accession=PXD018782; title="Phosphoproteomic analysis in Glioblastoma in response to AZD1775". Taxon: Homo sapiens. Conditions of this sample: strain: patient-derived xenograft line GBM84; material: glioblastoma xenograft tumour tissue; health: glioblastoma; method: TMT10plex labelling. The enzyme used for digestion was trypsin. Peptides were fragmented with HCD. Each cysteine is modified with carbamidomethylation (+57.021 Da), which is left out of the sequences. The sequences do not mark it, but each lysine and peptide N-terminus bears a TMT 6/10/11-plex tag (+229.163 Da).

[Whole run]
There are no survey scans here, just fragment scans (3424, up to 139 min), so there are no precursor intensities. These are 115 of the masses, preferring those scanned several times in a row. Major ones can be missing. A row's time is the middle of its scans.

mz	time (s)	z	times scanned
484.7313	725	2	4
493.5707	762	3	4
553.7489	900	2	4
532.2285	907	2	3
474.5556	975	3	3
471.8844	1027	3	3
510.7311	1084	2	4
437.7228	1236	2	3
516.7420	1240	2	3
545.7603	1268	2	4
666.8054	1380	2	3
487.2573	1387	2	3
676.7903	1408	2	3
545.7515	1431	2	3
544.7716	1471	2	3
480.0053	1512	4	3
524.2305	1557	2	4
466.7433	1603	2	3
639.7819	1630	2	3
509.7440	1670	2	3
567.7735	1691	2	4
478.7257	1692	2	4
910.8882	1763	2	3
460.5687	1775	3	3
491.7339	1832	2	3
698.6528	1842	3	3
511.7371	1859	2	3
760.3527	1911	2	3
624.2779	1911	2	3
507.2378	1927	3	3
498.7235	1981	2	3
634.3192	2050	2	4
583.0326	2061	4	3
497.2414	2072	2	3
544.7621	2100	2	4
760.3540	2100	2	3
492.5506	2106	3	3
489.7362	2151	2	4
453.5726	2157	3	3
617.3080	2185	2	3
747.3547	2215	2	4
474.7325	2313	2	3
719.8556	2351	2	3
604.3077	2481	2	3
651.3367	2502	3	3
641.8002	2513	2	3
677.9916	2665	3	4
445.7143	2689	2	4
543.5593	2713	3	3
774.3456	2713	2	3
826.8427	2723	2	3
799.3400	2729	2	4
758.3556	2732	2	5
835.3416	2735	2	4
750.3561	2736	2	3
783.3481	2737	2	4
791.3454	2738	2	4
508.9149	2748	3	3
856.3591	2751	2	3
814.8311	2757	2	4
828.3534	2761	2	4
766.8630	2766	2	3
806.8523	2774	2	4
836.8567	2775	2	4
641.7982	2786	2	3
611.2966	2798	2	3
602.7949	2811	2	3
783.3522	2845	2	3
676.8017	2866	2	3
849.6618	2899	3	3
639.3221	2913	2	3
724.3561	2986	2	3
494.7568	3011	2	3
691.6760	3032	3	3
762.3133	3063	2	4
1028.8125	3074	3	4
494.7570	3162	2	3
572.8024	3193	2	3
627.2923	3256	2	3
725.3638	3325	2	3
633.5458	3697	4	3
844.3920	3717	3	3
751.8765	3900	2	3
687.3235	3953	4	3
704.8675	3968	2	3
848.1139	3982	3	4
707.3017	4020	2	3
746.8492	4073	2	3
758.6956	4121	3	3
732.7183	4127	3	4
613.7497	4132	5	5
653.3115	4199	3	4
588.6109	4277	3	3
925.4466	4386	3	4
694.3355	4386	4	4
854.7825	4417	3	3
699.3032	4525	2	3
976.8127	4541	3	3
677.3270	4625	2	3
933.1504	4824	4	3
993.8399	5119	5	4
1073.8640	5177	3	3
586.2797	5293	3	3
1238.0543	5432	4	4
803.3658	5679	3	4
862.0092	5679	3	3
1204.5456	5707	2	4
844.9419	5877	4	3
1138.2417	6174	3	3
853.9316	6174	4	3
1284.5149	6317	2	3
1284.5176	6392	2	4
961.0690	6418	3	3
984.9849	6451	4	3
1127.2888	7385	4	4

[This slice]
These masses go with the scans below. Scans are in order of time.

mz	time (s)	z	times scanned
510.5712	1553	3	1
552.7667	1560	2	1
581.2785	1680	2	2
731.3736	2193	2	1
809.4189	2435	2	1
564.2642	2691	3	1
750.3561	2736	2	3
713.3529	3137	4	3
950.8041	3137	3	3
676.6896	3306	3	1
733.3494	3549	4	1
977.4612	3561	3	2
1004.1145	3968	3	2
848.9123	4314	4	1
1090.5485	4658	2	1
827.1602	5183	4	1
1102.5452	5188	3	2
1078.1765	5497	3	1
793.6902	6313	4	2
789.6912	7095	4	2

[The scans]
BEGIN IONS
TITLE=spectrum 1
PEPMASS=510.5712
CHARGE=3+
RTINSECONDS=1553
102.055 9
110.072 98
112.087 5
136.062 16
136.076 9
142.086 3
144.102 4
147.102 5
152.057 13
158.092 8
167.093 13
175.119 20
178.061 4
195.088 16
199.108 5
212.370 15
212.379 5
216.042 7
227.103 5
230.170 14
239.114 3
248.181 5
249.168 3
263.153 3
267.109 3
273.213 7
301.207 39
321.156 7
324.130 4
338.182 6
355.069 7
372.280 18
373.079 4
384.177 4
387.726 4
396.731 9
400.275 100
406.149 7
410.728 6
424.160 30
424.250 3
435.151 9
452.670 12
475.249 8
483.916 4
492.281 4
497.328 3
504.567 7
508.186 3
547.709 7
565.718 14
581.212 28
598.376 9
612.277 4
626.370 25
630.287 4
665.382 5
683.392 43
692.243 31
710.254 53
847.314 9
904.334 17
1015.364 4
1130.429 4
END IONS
Peptide: AVPEGHEY[Phospho]YR (prob. 0.98)
What each peak is: [(102.055, "E immonium"), (110.072, "H immonium"), (112.087, "R-NH3 immonium"), (136.076, "Y immonium"), (158.092, "y1-NH3"), (167.093, "GH-CO internal"), (175.119, "y1"), (195.088, "GH internal"), (199.108, "PE-CO internal"), (216.042, "Y(ph) immonium"), (227.103, "PE internal"), (230.170, "whole tag"), (239.114, "HE-CO internal"), (267.109, "HE internal"), (273.213, "a1"), (301.207, "b1"), (321.156, "y2-NH3"), (324.130, "EGH internal"), (338.182, "y2"), (355.069, "EY[Phospho]-H2O internal"), (372.280, "a2"), (373.079, "EY[Phospho] internal"), (400.275, "b2"), (410.728, "b6^2"), (424.160, "y5^2"), (452.670, "y6^2"), (475.249, "b7^2"), (497.328, "b3"), (504.567, "p-H2O^3"), (508.186, "y7-H2O^2"), (565.718, "y8^2"), (581.212, "y3"), (598.376, "a4"), (626.370, "b4"), (665.382, "b5-H2O"), (683.392, "b5"), (692.243, "y4-H2O"), (710.254, "y4"), (847.314, "y5"), (904.334, "y6"), (1015.364, "y7-H2O"), (1130.429, "y8")]

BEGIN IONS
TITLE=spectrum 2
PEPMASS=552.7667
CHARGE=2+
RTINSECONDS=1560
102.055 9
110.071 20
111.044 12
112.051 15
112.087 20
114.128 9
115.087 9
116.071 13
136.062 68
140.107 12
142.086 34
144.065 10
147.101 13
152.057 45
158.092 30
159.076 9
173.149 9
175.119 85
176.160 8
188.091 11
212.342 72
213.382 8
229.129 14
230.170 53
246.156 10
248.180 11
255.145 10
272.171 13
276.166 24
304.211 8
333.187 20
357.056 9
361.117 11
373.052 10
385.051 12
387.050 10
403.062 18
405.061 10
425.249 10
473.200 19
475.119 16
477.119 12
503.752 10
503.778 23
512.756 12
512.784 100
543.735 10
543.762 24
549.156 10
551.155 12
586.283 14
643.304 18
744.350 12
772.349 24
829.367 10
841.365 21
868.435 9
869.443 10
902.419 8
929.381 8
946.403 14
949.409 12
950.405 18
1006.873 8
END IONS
Peptide: Y[Phospho]IGESAR (prob. 0.99)
What each peak is: [(102.055, "E immonium"), (112.087, "R-NH3 immonium"), (158.092, "y1-NH3"), (175.119, "y1"), (229.129, "y2-NH3"), (230.170, "whole tag"), (246.156, "y2"), (333.187, "y3"), (473.200, "b1"), (503.778, "p-H3PO4^2"), (543.762, "p-H2O^2"), (586.283, "b2"), (643.304, "b3"), (744.350, "a4"), (772.349, "b4"), (841.365, "b5-H2O")]

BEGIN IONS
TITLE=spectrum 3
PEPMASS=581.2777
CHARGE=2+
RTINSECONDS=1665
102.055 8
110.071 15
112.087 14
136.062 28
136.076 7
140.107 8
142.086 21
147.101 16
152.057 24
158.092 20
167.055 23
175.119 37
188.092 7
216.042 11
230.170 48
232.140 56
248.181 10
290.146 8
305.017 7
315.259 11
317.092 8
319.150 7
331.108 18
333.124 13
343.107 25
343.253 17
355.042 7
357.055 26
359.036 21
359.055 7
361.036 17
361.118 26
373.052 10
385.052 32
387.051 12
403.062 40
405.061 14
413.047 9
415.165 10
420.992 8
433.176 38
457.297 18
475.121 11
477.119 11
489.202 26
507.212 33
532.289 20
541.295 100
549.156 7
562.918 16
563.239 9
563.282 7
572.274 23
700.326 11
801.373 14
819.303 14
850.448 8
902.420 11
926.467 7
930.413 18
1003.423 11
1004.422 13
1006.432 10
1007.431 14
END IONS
Peptide: INY[Phospho]TEGR (prob. 0.99)
What each peak is: [(102.055, "E immonium"), (112.087, "R-NH3 immonium"), (136.076, "Y immonium"), (158.092, "y1-NH3"), (175.119, "y1"), (216.042, "Y(ph) immonium"), (230.170, "whole tag"), (232.140, "y2"), (315.259, "a1"), (343.253, "b1"), (457.297, "b2"), (532.289, "p-H3PO4^2"), (572.274, "p-H2O^2"), (700.326, "b3"), (801.373, "b4"), (819.303, "y6"), (902.420, "a5"), (930.413, "b5")]

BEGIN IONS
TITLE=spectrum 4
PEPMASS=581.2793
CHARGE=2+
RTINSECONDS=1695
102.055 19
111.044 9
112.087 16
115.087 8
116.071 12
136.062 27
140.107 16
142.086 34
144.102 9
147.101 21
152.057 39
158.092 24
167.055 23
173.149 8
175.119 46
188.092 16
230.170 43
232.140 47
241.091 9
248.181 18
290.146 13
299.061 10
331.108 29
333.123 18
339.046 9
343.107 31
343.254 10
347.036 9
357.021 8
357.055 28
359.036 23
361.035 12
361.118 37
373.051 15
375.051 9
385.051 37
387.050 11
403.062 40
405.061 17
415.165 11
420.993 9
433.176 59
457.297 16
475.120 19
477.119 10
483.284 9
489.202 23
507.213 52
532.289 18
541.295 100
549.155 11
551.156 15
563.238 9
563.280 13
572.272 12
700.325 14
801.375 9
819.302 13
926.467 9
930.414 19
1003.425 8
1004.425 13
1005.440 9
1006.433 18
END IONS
The same precursor as scan 3 and at about the same time. The peaks in common include scan 3's b1, b2, b3, b4, b5, y1, y2 and y6.
Peptide: INY[Phospho]TEGR (prob. 0.99)
What each peak is: [(102.055, "E immonium"), (112.087, "R-NH3 immonium"), (158.092, "y1-NH3"), (175.119, "y1"), (230.170, "whole tag"), (232.140, "y2"), (343.254, "b1"), (457.297, "b2"), (532.289, "p-H3PO4^2"), (572.272, "p-H2O^2"), (700.325, "b3"), (801.375, "b4"), (819.302, "y6"), (930.414, "b5")]

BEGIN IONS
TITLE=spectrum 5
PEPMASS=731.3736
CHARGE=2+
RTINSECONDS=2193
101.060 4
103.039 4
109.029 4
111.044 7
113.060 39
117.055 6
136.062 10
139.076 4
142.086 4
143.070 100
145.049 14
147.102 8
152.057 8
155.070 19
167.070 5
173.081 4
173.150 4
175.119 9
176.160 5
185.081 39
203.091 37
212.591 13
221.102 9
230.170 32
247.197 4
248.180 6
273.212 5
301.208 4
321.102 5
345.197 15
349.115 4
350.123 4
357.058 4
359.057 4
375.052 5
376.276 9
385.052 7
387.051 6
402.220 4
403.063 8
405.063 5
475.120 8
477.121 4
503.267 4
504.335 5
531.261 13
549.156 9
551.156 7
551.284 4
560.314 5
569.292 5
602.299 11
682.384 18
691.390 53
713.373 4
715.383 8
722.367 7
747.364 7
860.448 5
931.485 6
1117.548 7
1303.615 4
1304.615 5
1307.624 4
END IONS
Peptide: DGEAIY[Phospho]QK (prob. 0.99)
What each peak is: [(230.170, "whole tag"), (345.197, "b1"), (376.276, "y1"), (402.220, "b2"), (503.267, "a3"), (504.335, "y2"), (531.261, "b3"), (602.299, "b4"), (682.384, "p-H3PO4^2"), (715.383, "b5"), (722.367, "p-H2O^2"), (747.364, "y3"), (860.448, "y4"), (931.485, "y5"), (1117.548, "y7")]

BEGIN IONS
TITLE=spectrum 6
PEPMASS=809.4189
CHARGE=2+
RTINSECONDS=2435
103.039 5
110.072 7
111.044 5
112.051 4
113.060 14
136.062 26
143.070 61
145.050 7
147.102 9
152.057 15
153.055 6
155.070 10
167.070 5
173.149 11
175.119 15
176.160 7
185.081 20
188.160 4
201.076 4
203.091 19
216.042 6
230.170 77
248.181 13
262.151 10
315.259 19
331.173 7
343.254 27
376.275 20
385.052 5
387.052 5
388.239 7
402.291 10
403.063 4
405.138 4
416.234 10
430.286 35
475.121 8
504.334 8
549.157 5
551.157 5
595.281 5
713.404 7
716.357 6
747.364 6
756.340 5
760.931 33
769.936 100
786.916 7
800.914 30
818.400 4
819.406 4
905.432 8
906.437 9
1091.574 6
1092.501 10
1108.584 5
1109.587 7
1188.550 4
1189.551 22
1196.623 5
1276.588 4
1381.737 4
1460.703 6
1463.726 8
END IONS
Peptide: LSPGESAY[Phospho]QK (prob. 0.99)
What each peak is: [(216.042, "Y(ph) immonium"), (230.170, "whole tag"), (315.259, "a1"), (343.254, "b1"), (376.275, "y1"), (402.291, "a2"), (430.286, "b2"), (504.334, "y2"), (713.404, "b5"), (747.364, "y3"), (818.400, "y4"), (905.432, "y5"), (906.437, "y5+i"), (1188.550, "y8")]

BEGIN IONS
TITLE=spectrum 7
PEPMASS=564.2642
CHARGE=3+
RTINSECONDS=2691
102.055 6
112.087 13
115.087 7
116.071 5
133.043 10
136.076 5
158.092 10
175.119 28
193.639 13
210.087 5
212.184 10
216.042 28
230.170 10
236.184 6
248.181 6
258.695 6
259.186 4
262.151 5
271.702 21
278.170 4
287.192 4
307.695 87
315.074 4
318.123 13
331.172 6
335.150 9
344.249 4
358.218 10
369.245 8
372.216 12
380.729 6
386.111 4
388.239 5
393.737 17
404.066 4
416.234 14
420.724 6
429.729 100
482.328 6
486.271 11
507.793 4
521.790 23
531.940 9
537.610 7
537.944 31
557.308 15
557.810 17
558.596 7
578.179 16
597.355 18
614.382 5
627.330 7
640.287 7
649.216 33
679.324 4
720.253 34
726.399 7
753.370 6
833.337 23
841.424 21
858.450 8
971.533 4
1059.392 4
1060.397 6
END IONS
Peptide: RLDEDLAAY[Phospho]CR (prob. 0.99)
What each peak is: [(102.055, "E immonium"), (112.087, "R-NH3 immonium"), (133.043, "C(cam) immonium"), (136.076, "Y immonium"), (158.092, "y1-NH3"), (175.119, "y1"), (193.639, "b1^2"), (216.042, "Y(ph) immonium"), (230.170, "whole tag"), (307.695, "b3^2"), (315.074, "AY[Phospho] internal"), (318.123, "y2-NH3"), (335.150, "y2"), (372.216, "b4^2"), (386.111, "AAY[Phospho] internal"), (404.066, "Y[Phospho]C internal"), (420.724, "b5-H2O^2"), (429.729, "b5^2"), (482.328, "b2-NH3"), (486.271, "b6^2"), (521.790, "b7^2"), (557.308, "b8^2"), (557.810, "b8^2+i"), (558.596, "p-NH3^3"), (578.179, "y3"), (597.355, "b3-NH3"), (614.382, "b3"), (649.216, "y4"), (720.253, "y5"), (726.399, "b4-NH3"), (833.337, "y6"), (841.424, "b5-NH3"), (858.450, "b5"), (971.533, "b6"), (1059.392, "y8-H2O")]

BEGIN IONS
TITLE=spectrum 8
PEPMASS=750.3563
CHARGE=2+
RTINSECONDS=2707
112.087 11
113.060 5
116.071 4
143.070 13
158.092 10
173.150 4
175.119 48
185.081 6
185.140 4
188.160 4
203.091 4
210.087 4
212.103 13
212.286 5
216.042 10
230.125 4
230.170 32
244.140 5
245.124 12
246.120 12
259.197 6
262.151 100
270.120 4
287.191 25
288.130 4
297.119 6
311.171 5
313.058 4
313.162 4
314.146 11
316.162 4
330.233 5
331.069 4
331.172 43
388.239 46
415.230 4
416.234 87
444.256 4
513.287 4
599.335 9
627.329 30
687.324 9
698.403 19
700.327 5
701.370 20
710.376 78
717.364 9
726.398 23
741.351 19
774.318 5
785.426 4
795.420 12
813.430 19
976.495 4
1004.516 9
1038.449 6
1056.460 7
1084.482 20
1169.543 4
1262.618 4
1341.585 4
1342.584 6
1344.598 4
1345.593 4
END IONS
Peptide: no confident match

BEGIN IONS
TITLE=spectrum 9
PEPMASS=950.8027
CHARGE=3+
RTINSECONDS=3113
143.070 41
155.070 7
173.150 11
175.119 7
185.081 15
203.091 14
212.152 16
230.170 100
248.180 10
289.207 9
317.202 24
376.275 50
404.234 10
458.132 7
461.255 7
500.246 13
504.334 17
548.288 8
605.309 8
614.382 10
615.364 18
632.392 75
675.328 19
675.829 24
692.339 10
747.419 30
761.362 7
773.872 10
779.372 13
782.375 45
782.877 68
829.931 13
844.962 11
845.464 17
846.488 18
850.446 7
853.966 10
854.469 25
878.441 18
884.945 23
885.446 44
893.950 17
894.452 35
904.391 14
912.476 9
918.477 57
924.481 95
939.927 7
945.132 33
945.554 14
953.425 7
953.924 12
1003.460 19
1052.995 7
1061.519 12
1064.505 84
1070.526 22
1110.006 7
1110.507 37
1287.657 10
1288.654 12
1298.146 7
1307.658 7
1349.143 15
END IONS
Peptide: SSGSGSSVADERVDY[Phospho]VVVDQQK (prob. 0.99)
What each peak is: [(230.170, "whole tag"), (289.207, "a1"), (317.202, "b1"), (376.275, "y1"), (404.234, "b2"), (458.132, "VDY[Phospho] internal"), (461.255, "b3"), (500.246, "DERV internal"), (504.334, "y2"), (548.288, "b4"), (605.309, "b5"), (614.382, "y3-H2O"), (615.364, "y3-NH3"), (632.392, "y3"), (675.328, "b12^2"), (675.829, "b12^2+i"), (692.339, "b6"), (747.419, "y4"), (761.362, "b7-H2O"), (779.372, "b7"), (782.375, "b14^2"), (782.877, "b14^2+i"), (846.488, "y5"), (850.446, "a8"), (878.441, "b8"), (884.945, "y12-H2O^2"), (885.446, "y12-H2O^2+i"), (893.950, "y12^2"), (894.452, "y12^2+i"), (945.132, "p-NH3^3"), (945.554, "y6"), (953.425, "b16^2"), (953.924, "b16^2+i"), (1064.505, "b10"), (1110.006, "b19^2"), (1287.657, "y8"), (1288.654, "y8+i")]

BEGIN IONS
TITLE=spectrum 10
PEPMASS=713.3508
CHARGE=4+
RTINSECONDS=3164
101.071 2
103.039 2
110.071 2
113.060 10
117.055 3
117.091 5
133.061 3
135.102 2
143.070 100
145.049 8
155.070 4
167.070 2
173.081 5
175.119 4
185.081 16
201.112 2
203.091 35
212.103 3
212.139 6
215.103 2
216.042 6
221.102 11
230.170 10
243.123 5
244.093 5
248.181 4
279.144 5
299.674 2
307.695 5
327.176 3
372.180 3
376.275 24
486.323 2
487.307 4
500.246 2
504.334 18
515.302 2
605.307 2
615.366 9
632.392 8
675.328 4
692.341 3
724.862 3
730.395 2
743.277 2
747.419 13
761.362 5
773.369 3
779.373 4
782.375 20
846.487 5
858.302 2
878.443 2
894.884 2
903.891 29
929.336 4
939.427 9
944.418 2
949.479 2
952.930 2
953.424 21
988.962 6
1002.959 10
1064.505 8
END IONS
The same neutral mass as scan 9, in a different charge state. Recurring here: scan 9's b12^2, b14^2, b16^2, y1, y2, y3, y4 and y5.
Peptide: SSGSGSSVADERVDY[Phospho]VVVDQQK (prob. 0.99)
What each peak is: [(101.071, "Q immonium"), (215.103, "VD internal"), (216.042, "Y(ph) immonium"), (230.170, "whole tag"), (244.093, "DQ internal"), (376.275, "y1"), (486.323, "y2-H2O"), (487.307, "y2-NH3"), (500.246, "DERV internal"), (504.334, "y2"), (605.307, "b5"), (615.366, "y3-NH3"), (632.392, "y3"), (675.328, "b12^2"), (692.341, "b6"), (724.862, "b13^2"), (730.395, "y4-NH3"), (747.419, "y4"), (761.362, "b7-H2O"), (773.369, "b14-H2O^2"), (779.373, "b7"), (782.375, "b14^2"), (846.487, "y5"), (878.443, "b8"), (894.884, "b15-H2O^2"), (903.891, "b15^2"), (944.418, "b16-H2O^2"), (949.479, "b9"), (953.424, "b16^2"), (1002.959, "b17^2"), (1064.505, "b10")]

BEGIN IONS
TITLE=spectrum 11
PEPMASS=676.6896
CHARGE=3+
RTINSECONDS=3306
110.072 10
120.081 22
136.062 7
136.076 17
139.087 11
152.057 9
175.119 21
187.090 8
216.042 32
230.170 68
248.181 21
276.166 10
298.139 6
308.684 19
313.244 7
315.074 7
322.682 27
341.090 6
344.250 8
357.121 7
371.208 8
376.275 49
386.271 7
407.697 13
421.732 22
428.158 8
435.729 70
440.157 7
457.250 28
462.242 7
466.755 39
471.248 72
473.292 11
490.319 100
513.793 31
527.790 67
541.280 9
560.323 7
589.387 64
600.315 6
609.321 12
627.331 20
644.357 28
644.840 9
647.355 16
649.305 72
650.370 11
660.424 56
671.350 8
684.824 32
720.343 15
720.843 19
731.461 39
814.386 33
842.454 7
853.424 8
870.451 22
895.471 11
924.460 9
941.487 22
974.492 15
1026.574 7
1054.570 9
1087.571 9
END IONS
Peptide: REEPEALY[Phospho]AAVNK (prob. 0.99)
What each peak is: [(136.076, "Y immonium"), (216.042, "Y(ph) immonium"), (230.170, "whole tag"), (298.139, "PEA internal"), (315.074, "Y[Phospho]A internal"), (322.682, "b3^2"), (357.121, "LY[Phospho] internal"), (371.208, "b4^2"), (376.275, "y1"), (386.271, "b1"), (428.158, "ALY[Phospho] internal"), (435.729, "b5^2"), (462.242, "b6-H2O^2"), (471.248, "b6^2"), (473.292, "y2-NH3"), (490.319, "y2"), (527.790, "b7^2"), (589.387, "y3"), (627.331, "b3-NH3"), (644.357, "b3"), (649.305, "b8^2"), (660.424, "y4"), (684.824, "b9^2"), (720.343, "b10^2"), (720.843, "b10^2+i"), (731.461, "y5"), (842.454, "a5"), (853.424, "b5-NH3"), (870.451, "b5"), (924.460, "b6-NH3"), (941.487, "b6"), (974.492, "y6"), (1026.574, "a7"), (1054.570, "b7"), (1087.571, "y7")]

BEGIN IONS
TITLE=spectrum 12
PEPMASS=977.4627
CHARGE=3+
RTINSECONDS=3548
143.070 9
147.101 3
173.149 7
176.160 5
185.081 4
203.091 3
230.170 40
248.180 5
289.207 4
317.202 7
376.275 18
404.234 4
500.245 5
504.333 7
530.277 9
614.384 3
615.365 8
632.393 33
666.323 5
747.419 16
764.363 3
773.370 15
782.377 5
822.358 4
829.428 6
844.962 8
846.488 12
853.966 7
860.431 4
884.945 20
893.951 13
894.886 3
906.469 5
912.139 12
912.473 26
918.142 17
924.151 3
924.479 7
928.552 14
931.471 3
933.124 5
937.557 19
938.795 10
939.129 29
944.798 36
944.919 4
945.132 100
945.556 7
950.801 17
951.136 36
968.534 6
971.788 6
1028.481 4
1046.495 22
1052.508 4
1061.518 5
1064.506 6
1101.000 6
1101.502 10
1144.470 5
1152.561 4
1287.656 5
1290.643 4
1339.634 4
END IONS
Peptide: SSGS[Phospho]GSSVADERVDY[Phospho]VVVDQQK (prob. 0.40) / SSGSGS[Phospho]SVADERVDY[Phospho]VVVDQQK (prob. 0.40) / SSGSGSS[Phospho]VADERVDY[Phospho]VVVDQQK (prob. 0.15)
The fragments leave the site open.
What each peak is, assuming the first: [(230.170, "whole tag"), (289.207, "a1"), (317.202, "b1"), (376.275, "y1"), (404.234, "b2"), (500.245, "DERV internal"), (504.333, "y2"), (530.277, "b4-H3PO4"), (614.384, "y3-H2O"), (615.365, "y3-NH3"), (632.393, "y3"), (666.323, "b12-H3PO4^2"), (747.419, "y4"), (773.370, "b14-H3PO4^2"), (822.358, "b14^2"), (829.428, "y11^2"), (846.488, "y5"), (860.431, "b8-H3PO4"), (884.945, "y12-H2O^2"), (893.951, "y12^2"), (894.886, "b15-H3PO4^2"), (931.471, "b9-H3PO4"), (944.798, "p-H3PO4^3"), (945.132, "p-H3PO4^3+i"), (945.556, "y6"), (971.788, "p-NH3^3"), (1046.495, "b10-H3PO4"), (1101.000, "b19-H3PO4^2"), (1101.502, "b19-H3PO4^2+i"), (1144.470, "b10"), (1287.656, "y8")]

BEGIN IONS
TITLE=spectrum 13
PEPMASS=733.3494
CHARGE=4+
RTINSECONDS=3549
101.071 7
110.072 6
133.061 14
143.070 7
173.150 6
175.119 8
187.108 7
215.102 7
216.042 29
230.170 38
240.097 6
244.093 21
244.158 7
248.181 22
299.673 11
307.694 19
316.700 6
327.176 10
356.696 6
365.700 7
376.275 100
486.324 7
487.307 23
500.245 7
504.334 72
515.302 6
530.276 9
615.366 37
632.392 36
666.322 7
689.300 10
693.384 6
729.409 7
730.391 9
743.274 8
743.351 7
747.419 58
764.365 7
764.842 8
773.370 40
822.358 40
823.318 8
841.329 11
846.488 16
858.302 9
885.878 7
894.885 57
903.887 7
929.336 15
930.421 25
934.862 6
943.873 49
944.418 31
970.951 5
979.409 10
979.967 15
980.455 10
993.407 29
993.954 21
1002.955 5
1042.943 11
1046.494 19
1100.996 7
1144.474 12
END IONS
Peptide: SS[Phospho]GSGSSVADERVDY[Phospho]VVVDQQK (prob. 0.30) / S[Phospho]SGSGSSVADERVDY[Phospho]VVVDQQK (prob. 0.25) / SSGS[Phospho]GSSVADERVDY[Phospho]VVVDQQK (prob. 0.25) / SSGSGS[Phospho]SVADERVDY[Phospho]VVVDQQK (prob. 0.15)
The fragments leave the site open.
What each peak is, assuming the first: [(101.071, "Q immonium"), (187.108, "SV internal"), (215.102, "VD internal"), (216.042, "Y(ph) immonium"), (230.170, "whole tag"), (244.093, "DQ internal"), (244.158, "y2-NH3^2"), (316.700, "y3^2"), (365.700, "y4-NH3^2"), (376.275, "y1"), (486.324, "y2-H2O"), (487.307, "y2-NH3"), (500.245, "DERV internal"), (504.334, "y2"), (530.276, "b4-H3PO4"), (615.366, "y3-NH3"), (632.392, "y3"), (666.322, "b12-H3PO4^2"), (729.409, "y4-H2O"), (730.391, "y4-NH3"), (747.419, "y4"), (764.842, "b13^2"), (773.370, "b14-H3PO4^2"), (822.358, "b14^2"), (841.329, "b7-H2O"), (846.488, "y5"), (894.885, "b15-H3PO4^2"), (934.862, "b15-H2O^2"), (943.873, "b15^2"), (944.418, "b16-H3PO4^2"), (993.407, "b16^2"), (993.954, "b17-H3PO4^2"), (1042.943, "b17^2"), (1046.494, "b10-H3PO4"), (1100.996, "b19-H3PO4^2"), (1144.474, "b10")]

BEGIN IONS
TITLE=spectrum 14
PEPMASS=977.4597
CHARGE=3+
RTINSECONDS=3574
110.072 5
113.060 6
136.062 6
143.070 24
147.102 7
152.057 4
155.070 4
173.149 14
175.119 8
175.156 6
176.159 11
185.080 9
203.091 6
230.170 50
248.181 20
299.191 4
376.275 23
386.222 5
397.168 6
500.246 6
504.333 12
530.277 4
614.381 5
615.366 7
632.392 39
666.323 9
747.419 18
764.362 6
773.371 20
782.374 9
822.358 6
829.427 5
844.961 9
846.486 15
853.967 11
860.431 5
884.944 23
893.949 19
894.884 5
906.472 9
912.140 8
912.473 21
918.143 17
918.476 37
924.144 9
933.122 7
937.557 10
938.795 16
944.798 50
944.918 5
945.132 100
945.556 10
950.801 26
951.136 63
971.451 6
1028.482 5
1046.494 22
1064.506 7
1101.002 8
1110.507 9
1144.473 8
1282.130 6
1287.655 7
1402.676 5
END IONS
Compared with scan 9, the neutral mass is about 79.97 Da heavier. Recurring here: that scan's y1, y2, y3, y4, y5, y6, y8 and y12^2. Moved by the same mass, divided by the ion's charge: that scan's b1 to 397.168, b10 to 1144.473, b14^2 to 822.358.
Peptide: S[Phospho]SGSGSSVADERVDY[Phospho]VVVDQQK (prob. 0.90)
What each peak is: [(230.170, "whole tag"), (376.275, "y1"), (386.222, "b2-H3PO4"), (397.168, "b1"), (500.246, "DERV internal"), (504.333, "y2"), (530.277, "b4-H3PO4"), (614.381, "y3-H2O"), (615.366, "y3-NH3"), (632.392, "y3"), (666.323, "b12-H3PO4^2"), (747.419, "y4"), (773.371, "b14-H3PO4^2"), (822.358, "b14^2"), (829.427, "y11^2"), (846.486, "y5"), (860.431, "b8-H3PO4"), (884.944, "y12-H2O^2"), (893.949, "y12^2"), (894.884, "b15-H3PO4^2"), (944.798, "p-H3PO4^3"), (945.132, "p-H3PO4^3+i"), (945.556, "y6"), (971.451, "p-H2O^3"), (1046.494, "b10-H3PO4"), (1101.002, "b19-H3PO4^2"), (1144.473, "b10"), (1287.655, "y8"), (1402.676, "y9")]

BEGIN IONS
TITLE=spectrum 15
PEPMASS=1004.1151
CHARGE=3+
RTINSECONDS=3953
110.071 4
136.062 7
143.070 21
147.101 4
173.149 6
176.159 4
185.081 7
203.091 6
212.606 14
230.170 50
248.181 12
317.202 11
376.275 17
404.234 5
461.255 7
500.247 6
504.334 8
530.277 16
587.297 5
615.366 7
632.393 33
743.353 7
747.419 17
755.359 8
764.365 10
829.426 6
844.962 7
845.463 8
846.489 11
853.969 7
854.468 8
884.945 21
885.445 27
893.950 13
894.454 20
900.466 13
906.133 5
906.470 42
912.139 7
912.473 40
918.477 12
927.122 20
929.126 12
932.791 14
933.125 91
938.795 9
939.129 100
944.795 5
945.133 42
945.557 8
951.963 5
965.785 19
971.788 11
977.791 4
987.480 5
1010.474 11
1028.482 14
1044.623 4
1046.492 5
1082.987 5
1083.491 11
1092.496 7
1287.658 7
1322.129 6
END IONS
Peptide: SSGS[Phospho]GS[Phospho]SVADERVDY[Phospho]VVVDQQK (prob. 0.40) / SSGS[Phospho]GSS[Phospho]VADERVDY[Phospho]VVVDQQK (prob. 0.40) / SSGSGS[Phospho]S[Phospho]VADERVDY[Phospho]VVVDQQK (prob. 0.10)
The fragments leave the site open.
What each peak is, assuming the first: [(230.170, "whole tag"), (317.202, "b1"), (376.275, "y1"), (404.234, "b2"), (461.255, "b3"), (500.247, "DERV internal"), (504.334, "y2"), (530.277, "b4-H3PO4"), (587.297, "b5-H3PO4"), (615.366, "y3-NH3"), (632.393, "y3"), (747.419, "y4"), (829.426, "y11^2"), (846.489, "y5"), (884.945, "y12-H2O^2"), (885.445, "y12-H2O^2+i"), (893.950, "y12^2"), (894.454, "y12^2+i"), (945.557, "y6"), (1044.623, "y7"), (1287.658, "y8")]

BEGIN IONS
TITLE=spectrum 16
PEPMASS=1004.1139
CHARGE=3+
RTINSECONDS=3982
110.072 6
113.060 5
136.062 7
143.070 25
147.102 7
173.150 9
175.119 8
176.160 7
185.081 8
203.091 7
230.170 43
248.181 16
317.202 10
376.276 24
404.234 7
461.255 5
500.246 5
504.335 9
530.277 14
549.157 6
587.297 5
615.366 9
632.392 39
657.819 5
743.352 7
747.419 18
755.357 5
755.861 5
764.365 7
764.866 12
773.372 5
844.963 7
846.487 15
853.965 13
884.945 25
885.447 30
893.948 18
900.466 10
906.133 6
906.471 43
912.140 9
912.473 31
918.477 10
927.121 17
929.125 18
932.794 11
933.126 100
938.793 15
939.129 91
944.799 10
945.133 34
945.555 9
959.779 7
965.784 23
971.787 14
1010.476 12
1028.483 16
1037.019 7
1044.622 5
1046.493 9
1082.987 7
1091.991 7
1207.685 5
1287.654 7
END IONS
Peptide: SSGS[Phospho]GS[Phospho]S[Phospho]VADERVDYVVVDQQK (prob. 0.30) / SSGS[Phospho]GS[Phospho]SVADERVDY[Phospho]VVVDQQK (prob. 0.25) / SSGS[Phospho]GSS[Phospho]VADERVDY[Phospho]VVVDQQK (prob. 0.25) / SSGSGS[Phospho]S[Phospho]VADERVDY[Phospho]VVVDQQK (prob. 0.05)
The fragments leave the site open.
What each peak is, assuming the first: [(230.170, "whole tag"), (317.202, "b1"), (376.276, "y1"), (404.234, "b2"), (461.255, "b3"), (504.335, "y2"), (530.277, "b4-H3PO4"), (587.297, "b5-H3PO4"), (615.366, "y3-NH3"), (632.392, "y3"), (747.419, "y4"), (844.963, "y12-H2O^2"), (846.487, "y5"), (853.965, "y12^2"), (945.555, "y6"), (1044.622, "y7"), (1207.685, "y8")]

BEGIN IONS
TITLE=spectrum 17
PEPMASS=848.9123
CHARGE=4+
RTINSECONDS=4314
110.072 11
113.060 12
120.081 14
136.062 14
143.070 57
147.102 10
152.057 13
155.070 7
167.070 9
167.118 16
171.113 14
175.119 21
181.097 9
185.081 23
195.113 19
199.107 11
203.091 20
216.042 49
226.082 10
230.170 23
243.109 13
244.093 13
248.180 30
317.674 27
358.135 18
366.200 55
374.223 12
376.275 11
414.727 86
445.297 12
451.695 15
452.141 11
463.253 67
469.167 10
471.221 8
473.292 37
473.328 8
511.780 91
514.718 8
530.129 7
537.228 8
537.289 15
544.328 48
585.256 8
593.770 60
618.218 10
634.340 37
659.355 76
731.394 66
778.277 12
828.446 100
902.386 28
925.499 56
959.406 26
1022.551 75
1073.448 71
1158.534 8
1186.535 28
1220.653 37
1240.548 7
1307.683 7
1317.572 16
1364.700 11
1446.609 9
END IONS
Peptide: HSSGSSHSPSLSSHYSDS[Phospho]RSPSRLSPK (prob. 0.35)
What each peak is: [(110.072, "H immonium"), (230.170, "whole tag"), (376.275, "y1"), (473.328, "y2")]

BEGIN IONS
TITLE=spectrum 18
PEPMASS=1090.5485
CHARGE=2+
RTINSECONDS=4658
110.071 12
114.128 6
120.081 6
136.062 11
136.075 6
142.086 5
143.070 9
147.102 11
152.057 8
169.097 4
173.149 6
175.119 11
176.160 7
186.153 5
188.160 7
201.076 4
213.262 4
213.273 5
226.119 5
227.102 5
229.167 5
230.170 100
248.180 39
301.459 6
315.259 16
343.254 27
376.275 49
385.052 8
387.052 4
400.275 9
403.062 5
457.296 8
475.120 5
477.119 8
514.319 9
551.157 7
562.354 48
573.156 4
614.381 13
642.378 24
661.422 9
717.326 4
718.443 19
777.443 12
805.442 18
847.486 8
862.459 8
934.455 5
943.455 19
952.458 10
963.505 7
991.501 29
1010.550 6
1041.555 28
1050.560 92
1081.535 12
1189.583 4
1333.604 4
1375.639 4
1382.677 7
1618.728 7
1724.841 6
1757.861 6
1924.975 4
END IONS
Peptide: LGGGQYGEVY[Phospho]EGVWK (prob. 0.99)
What each peak is: [(136.075, "Y immonium"), (230.170, "whole tag"), (315.259, "a1"), (343.254, "b1"), (376.275, "y1"), (400.275, "b2"), (457.296, "b3"), (514.319, "b4"), (562.354, "y2"), (614.381, "a5"), (642.378, "b5"), (661.422, "y3"), (718.443, "y4"), (777.443, "a6"), (805.442, "b6"), (847.486, "y5"), (862.459, "b7"), (963.505, "a8"), (991.501, "b8"), (1041.555, "p-H3PO4^2"), (1081.535, "p-H2O^2"), (1189.583, "y7"), (1333.604, "b10"), (1375.639, "y9"), (1618.728, "b13")]

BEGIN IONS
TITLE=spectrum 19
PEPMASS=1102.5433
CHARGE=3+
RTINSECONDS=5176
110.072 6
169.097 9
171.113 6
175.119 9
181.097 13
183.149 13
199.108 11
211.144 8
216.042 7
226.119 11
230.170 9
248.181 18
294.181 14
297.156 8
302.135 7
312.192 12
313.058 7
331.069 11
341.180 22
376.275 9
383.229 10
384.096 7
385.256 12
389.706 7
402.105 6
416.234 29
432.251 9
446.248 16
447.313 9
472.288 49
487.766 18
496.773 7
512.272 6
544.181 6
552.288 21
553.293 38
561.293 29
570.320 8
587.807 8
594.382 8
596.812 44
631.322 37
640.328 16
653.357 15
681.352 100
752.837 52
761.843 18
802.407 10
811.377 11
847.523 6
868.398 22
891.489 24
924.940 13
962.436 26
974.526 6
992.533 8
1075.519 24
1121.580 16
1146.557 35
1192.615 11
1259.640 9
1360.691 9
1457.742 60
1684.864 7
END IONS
Peptide: ADHQPLTEASY[Phospho]VNLPTIALCNTDSPLR (prob. 0.98)
What each peak is: [(110.072, "H immonium"), (171.113, "PT-CO internal"), (175.119, "y1"), (181.097, "PT-H2O internal"), (183.149, "PL-CO internal"), (199.108, "PT internal"), (211.144, "PL internal"), (216.042, "Y(ph) immonium"), (226.119, "QP internal"), (230.170, "whole tag"), (294.181, "PLT-H2O internal"), (302.135, "TEA internal"), (312.192, "PLT internal"), (313.058, "SY[Phospho]-H2O internal"), (331.069, "SY[Phospho] internal"), (341.180, "b4^2"), (383.229, "PTIA internal"), (384.096, "ASY[Phospho]-H2O internal"), (385.256, "y3"), (389.706, "b5^2"), (402.105, "ASY[Phospho] internal"), (416.234, "b2"), (446.248, "b6^2"), (472.288, "y4"), (487.766, "b7-H2O^2"), (496.773, "b7^2"), (512.272, "PLTEA internal"), (544.181, "SY[Phospho]VN internal"), (552.288, "b8-H2O^2"), (553.293, "b3"), (561.293, "b8^2"), (587.807, "b9-H2O^2"), (596.812, "b9^2"), (631.322, "b10-H2O^2"), (640.328, "b10^2"), (653.357, "a4"), (681.352, "b4"), (752.837, "b11-H2O^2"), (761.843, "b11^2"), (802.407, "y7"), (811.377, "b12^2"), (868.398, "b13^2"), (891.489, "b6"), (924.940, "b14^2"), (962.436, "y8"), (974.526, "b7-H2O"), (992.533, "b7"), (1075.519, "y9"), (1121.580, "b8"), (1146.557, "y10"), (1192.615, "b9"), (1259.640, "y11"), (1360.691, "y12"), (1457.742, "y13"), (1684.864, "y15")]

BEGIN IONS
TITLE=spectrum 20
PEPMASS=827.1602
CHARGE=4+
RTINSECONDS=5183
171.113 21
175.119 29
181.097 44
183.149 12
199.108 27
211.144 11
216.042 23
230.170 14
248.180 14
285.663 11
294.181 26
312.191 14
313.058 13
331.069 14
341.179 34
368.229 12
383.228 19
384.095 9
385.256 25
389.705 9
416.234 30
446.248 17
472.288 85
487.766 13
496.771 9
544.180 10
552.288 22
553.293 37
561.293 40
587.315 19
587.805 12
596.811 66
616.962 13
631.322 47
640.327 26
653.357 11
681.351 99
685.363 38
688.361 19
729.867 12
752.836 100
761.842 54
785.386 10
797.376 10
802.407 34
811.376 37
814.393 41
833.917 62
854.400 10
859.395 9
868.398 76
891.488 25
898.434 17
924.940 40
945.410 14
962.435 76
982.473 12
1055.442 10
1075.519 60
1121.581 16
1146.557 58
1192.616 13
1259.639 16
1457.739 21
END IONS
Same neutral mass as scan 19, at another charge and at about the same time. Shared peaks include scan 19's y3, y4, y7, y8, y9, y10, y11 and y13.
Peptide: ADHQPLTEASY[Phospho]VNLPTIALCNTDSPLR (prob. 0.98)
What each peak is: [(171.113, "PT-CO internal"), (175.119, "y1"), (181.097, "PT-H2O internal"), (183.149, "PL-CO internal"), (199.108, "PT internal"), (211.144, "PL internal"), (216.042, "Y(ph) immonium"), (230.170, "whole tag"), (294.181, "PLT-H2O internal"), (312.191, "PLT internal"), (313.058, "SY[Phospho]-H2O internal"), (331.069, "SY[Phospho] internal"), (341.179, "b4^2"), (368.229, "y3-NH3"), (383.228, "PTIA internal"), (385.256, "y3"), (389.705, "b5^2"), (416.234, "b2"), (446.248, "b6^2"), (472.288, "y4"), (487.766, "b7-H2O^2"), (496.771, "b7^2"), (544.180, "SY[Phospho]VN internal"), (552.288, "b8-H2O^2"), (553.293, "b3"), (561.293, "b8^2"), (587.315, "y5"), (587.805, "b9-H2O^2"), (596.811, "b9^2"), (631.322, "b10-H2O^2"), (640.327, "b10^2"), (653.357, "a4"), (681.351, "b4"), (688.361, "y6"), (752.836, "b11-H2O^2"), (761.842, "b11^2"), (785.386, "y7-NH3"), (802.407, "y7"), (811.376, "b12^2"), (859.395, "b13-H2O^2"), (868.398, "b13^2"), (891.488, "b6"), (924.940, "b14^2"), (945.410, "y8-NH3"), (962.435, "y8"), (1075.519, "y9"), (1121.581, "b8"), (1146.557, "y10"), (1192.616, "b9"), (1259.639, "y11"), (1457.739, "y13")]

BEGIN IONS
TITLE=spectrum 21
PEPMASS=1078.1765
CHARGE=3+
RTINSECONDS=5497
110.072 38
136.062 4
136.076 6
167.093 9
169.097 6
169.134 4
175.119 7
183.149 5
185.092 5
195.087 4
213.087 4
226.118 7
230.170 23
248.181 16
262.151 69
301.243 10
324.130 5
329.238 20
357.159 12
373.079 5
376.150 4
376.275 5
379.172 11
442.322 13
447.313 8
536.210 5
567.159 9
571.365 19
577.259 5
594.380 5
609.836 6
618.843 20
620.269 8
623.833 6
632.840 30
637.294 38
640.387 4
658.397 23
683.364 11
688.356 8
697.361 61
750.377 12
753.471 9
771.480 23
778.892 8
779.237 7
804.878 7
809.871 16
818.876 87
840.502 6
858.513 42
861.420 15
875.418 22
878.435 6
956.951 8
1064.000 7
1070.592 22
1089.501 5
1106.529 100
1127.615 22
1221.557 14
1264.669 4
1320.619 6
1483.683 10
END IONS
Peptide: VIESISPDGHEY[Phospho]IYVDPMQLPYDSR (prob. 0.99)
What each peak is: [(110.072, "H immonium"), (136.076, "Y immonium"), (167.093, "GH-CO internal"), (175.119, "y1"), (185.092, "SP internal"), (195.087, "GH internal"), (213.087, "PD internal"), (230.170, "whole tag"), (262.151, "y2"), (301.243, "a1"), (324.130, "GHE internal"), (329.238, "b1"), (357.159, "PMQ internal"), (373.079, "EY[Phospho] internal"), (376.150, "PYD internal"), (442.322, "b2"), (536.210, "PDGHE internal"), (567.159, "GHEY[Phospho] internal"), (571.365, "b3"), (620.269, "y5-NH3"), (623.833, "b10-H2O^2"), (632.840, "b10^2"), (637.294, "y5"), (640.387, "b4-H2O"), (658.397, "b4"), (688.356, "b11-H2O^2"), (697.361, "b11^2"), (750.377, "y6"), (753.471, "b5-H2O"), (771.480, "b5"), (779.237, "PDGHEY[Phospho] internal"), (809.871, "b12-H2O^2"), (818.876, "b12^2"), (840.502, "b6-H2O"), (858.513, "b6"), (875.418, "b13^2"), (878.435, "y7"), (956.951, "b14^2"), (1064.000, "b16^2"), (1070.592, "b8"), (1089.501, "y9-NH3"), (1106.529, "y9"), (1127.615, "b9"), (1221.557, "y10"), (1264.669, "b10"), (1320.619, "y11"), (1483.683, "y12")]

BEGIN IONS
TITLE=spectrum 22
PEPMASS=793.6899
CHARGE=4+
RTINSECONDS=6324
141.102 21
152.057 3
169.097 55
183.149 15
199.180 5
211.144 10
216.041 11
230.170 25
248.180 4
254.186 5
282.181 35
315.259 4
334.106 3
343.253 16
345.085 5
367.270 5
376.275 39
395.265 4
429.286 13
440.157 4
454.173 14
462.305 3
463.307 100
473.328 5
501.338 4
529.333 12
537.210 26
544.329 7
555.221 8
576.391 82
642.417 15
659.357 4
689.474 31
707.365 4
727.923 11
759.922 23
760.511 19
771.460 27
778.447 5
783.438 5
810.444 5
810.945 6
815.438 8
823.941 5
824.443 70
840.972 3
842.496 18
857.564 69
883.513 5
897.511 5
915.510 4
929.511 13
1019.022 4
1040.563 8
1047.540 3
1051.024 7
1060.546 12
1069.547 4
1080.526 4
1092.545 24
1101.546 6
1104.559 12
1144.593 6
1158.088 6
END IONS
Peptide: LWLEAM[Oxidation]DGKEPIY[Phospho]TLPAIISK (prob. 0.99)
What each peak is: [(141.102, "PA-CO internal"), (169.097, "PA internal"), (183.149, "PI-CO internal"), (211.144, "PI internal"), (216.041, "Y(ph) immonium"), (230.170, "whole tag"), (282.181, "LPA internal"), (315.259, "a1"), (334.106, "AM[Oxidation]D internal"), (343.253, "b1"), (345.085, "Y[Phospho]T internal"), (376.275, "y1"), (395.265, "LPAI internal"), (429.286, "y6^2"), (454.173, "PIY[Phospho] internal"), (463.307, "y2"), (501.338, "a2"), (529.333, "b2"), (544.329, "GKE internal"), (555.221, "PIY[Phospho]T internal"), (576.391, "y3"), (642.417, "b3"), (659.357, "DGKE internal"), (689.474, "y4"), (759.922, "b9^2"), (760.511, "y5"), (771.460, "b4"), (815.438, "b10-H2O^2"), (824.443, "b10^2"), (842.496, "b5"), (857.564, "y6"), (929.511, "b12^2"), (1040.563, "b7-CH4SO"), (1051.024, "b13^2"), (1092.545, "b14-H2O^2"), (1101.546, "b14^2"), (1104.559, "b7"), (1158.088, "b15^2")]

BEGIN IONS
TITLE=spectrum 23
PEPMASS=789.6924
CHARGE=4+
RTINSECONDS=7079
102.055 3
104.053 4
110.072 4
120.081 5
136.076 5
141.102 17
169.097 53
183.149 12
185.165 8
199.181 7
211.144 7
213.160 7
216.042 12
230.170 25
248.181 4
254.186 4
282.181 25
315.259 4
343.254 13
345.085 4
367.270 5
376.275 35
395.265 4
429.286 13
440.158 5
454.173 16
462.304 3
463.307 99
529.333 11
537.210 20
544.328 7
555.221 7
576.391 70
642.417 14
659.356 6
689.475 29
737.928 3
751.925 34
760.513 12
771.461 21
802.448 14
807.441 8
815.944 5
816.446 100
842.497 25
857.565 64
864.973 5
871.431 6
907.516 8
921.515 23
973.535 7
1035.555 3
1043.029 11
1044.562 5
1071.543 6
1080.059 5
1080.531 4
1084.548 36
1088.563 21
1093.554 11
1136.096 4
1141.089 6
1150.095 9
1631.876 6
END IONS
Against scan 22, this peptide measures about 15.99 Da lighter. Shared peaks include that scan's b5, y1, y2, y3, y4, y5, y6 and y6^2. Moved by the same mass, divided by the ion's charge: that scan's b7 to 1088.563, b9^2 to 751.925, b10^2 to 816.446, b12^2 to 921.515, b13^2 to 1043.029.
Peptide: LWLEAMDGKEPIY[Phospho]TLPAIISK (prob. 0.99)
What each peak is: [(102.055, "E immonium"), (104.053, "M immonium"), (136.076, "Y immonium"), (141.102, "PA-CO internal"), (169.097, "PA internal"), (183.149, "PI-CO internal"), (211.144, "PI internal"), (216.042, "Y(ph) immonium"), (230.170, "whole tag"), (282.181, "LPA internal"), (315.259, "a1"), (343.254, "b1"), (345.085, "Y[Phospho]T internal"), (376.275, "y1"), (395.265, "LPAI internal"), (429.286, "y6^2"), (454.173, "PIY[Phospho] internal"), (463.307, "y2"), (529.333, "b2"), (544.328, "GKE internal"), (555.221, "PIY[Phospho]T internal"), (576.391, "y3"), (642.417, "b3"), (659.356, "DGKE internal"), (689.475, "y4"), (751.925, "b9^2"), (760.513, "y5"), (771.461, "b4"), (807.441, "b10-H2O^2"), (816.446, "b10^2"), (842.497, "b5"), (857.565, "y6"), (864.973, "b11^2"), (921.515, "b12^2"), (973.535, "b6"), (1043.029, "b13^2"), (1084.548, "b14-H2O^2"), (1088.563, "b7"), (1093.554, "b14^2"), (1141.089, "b15-H2O^2"), (1150.095, "b15^2"), (1631.876, "b10")]

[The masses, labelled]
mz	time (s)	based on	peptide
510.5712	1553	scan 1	AVPEGHEY[Phospho]YR
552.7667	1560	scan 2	Y[Phospho]IGESAR
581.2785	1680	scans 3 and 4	INY[Phospho]TEGR
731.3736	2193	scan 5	DGEAIY[Phospho]QK
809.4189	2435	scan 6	LSPGESAY[Phospho]QK
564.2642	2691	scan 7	RLDEDLAAY[Phospho]CR
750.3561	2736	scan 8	unknown
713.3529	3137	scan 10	SSGSGSSVADERVDY[Phospho]VVVDQQK
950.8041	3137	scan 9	SSGSGSSVADERVDY[Phospho]VVVDQQK
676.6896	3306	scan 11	REEPEALY[Phospho]AAVNK
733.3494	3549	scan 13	SS[Phospho]GSGSSVADERVDY[Phospho]VVVDQQK (site uncertain)
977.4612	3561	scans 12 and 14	S[Phospho]SGSGSSVADERVDY[Phospho]VVVDQQK
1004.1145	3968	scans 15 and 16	SSGS[Phospho]GS[Phospho]SVADERVDY[Phospho]VVVDQQK (site uncertain)
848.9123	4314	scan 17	HSSGSSHSPSLSSHYSDS[Phospho]RSPSRLSPK (only a guess)
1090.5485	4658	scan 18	LGGGQYGEVY[Phospho]EGVWK
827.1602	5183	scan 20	ADHQPLTEASY[Phospho]VNLPTIALCNTDSPLR
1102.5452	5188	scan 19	ADHQPLTEASY[Phospho]VNLPTIALCNTDSPLR
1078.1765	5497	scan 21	VIESISPDGHEY[Phospho]IYVDPMQLPYDSR
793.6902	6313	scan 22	LWLEAM[Oxidation]DGKEPIY[Phospho]TLPAIISK
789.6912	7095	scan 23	LWLEAMDGKEPIY[Phospho]TLPAIISK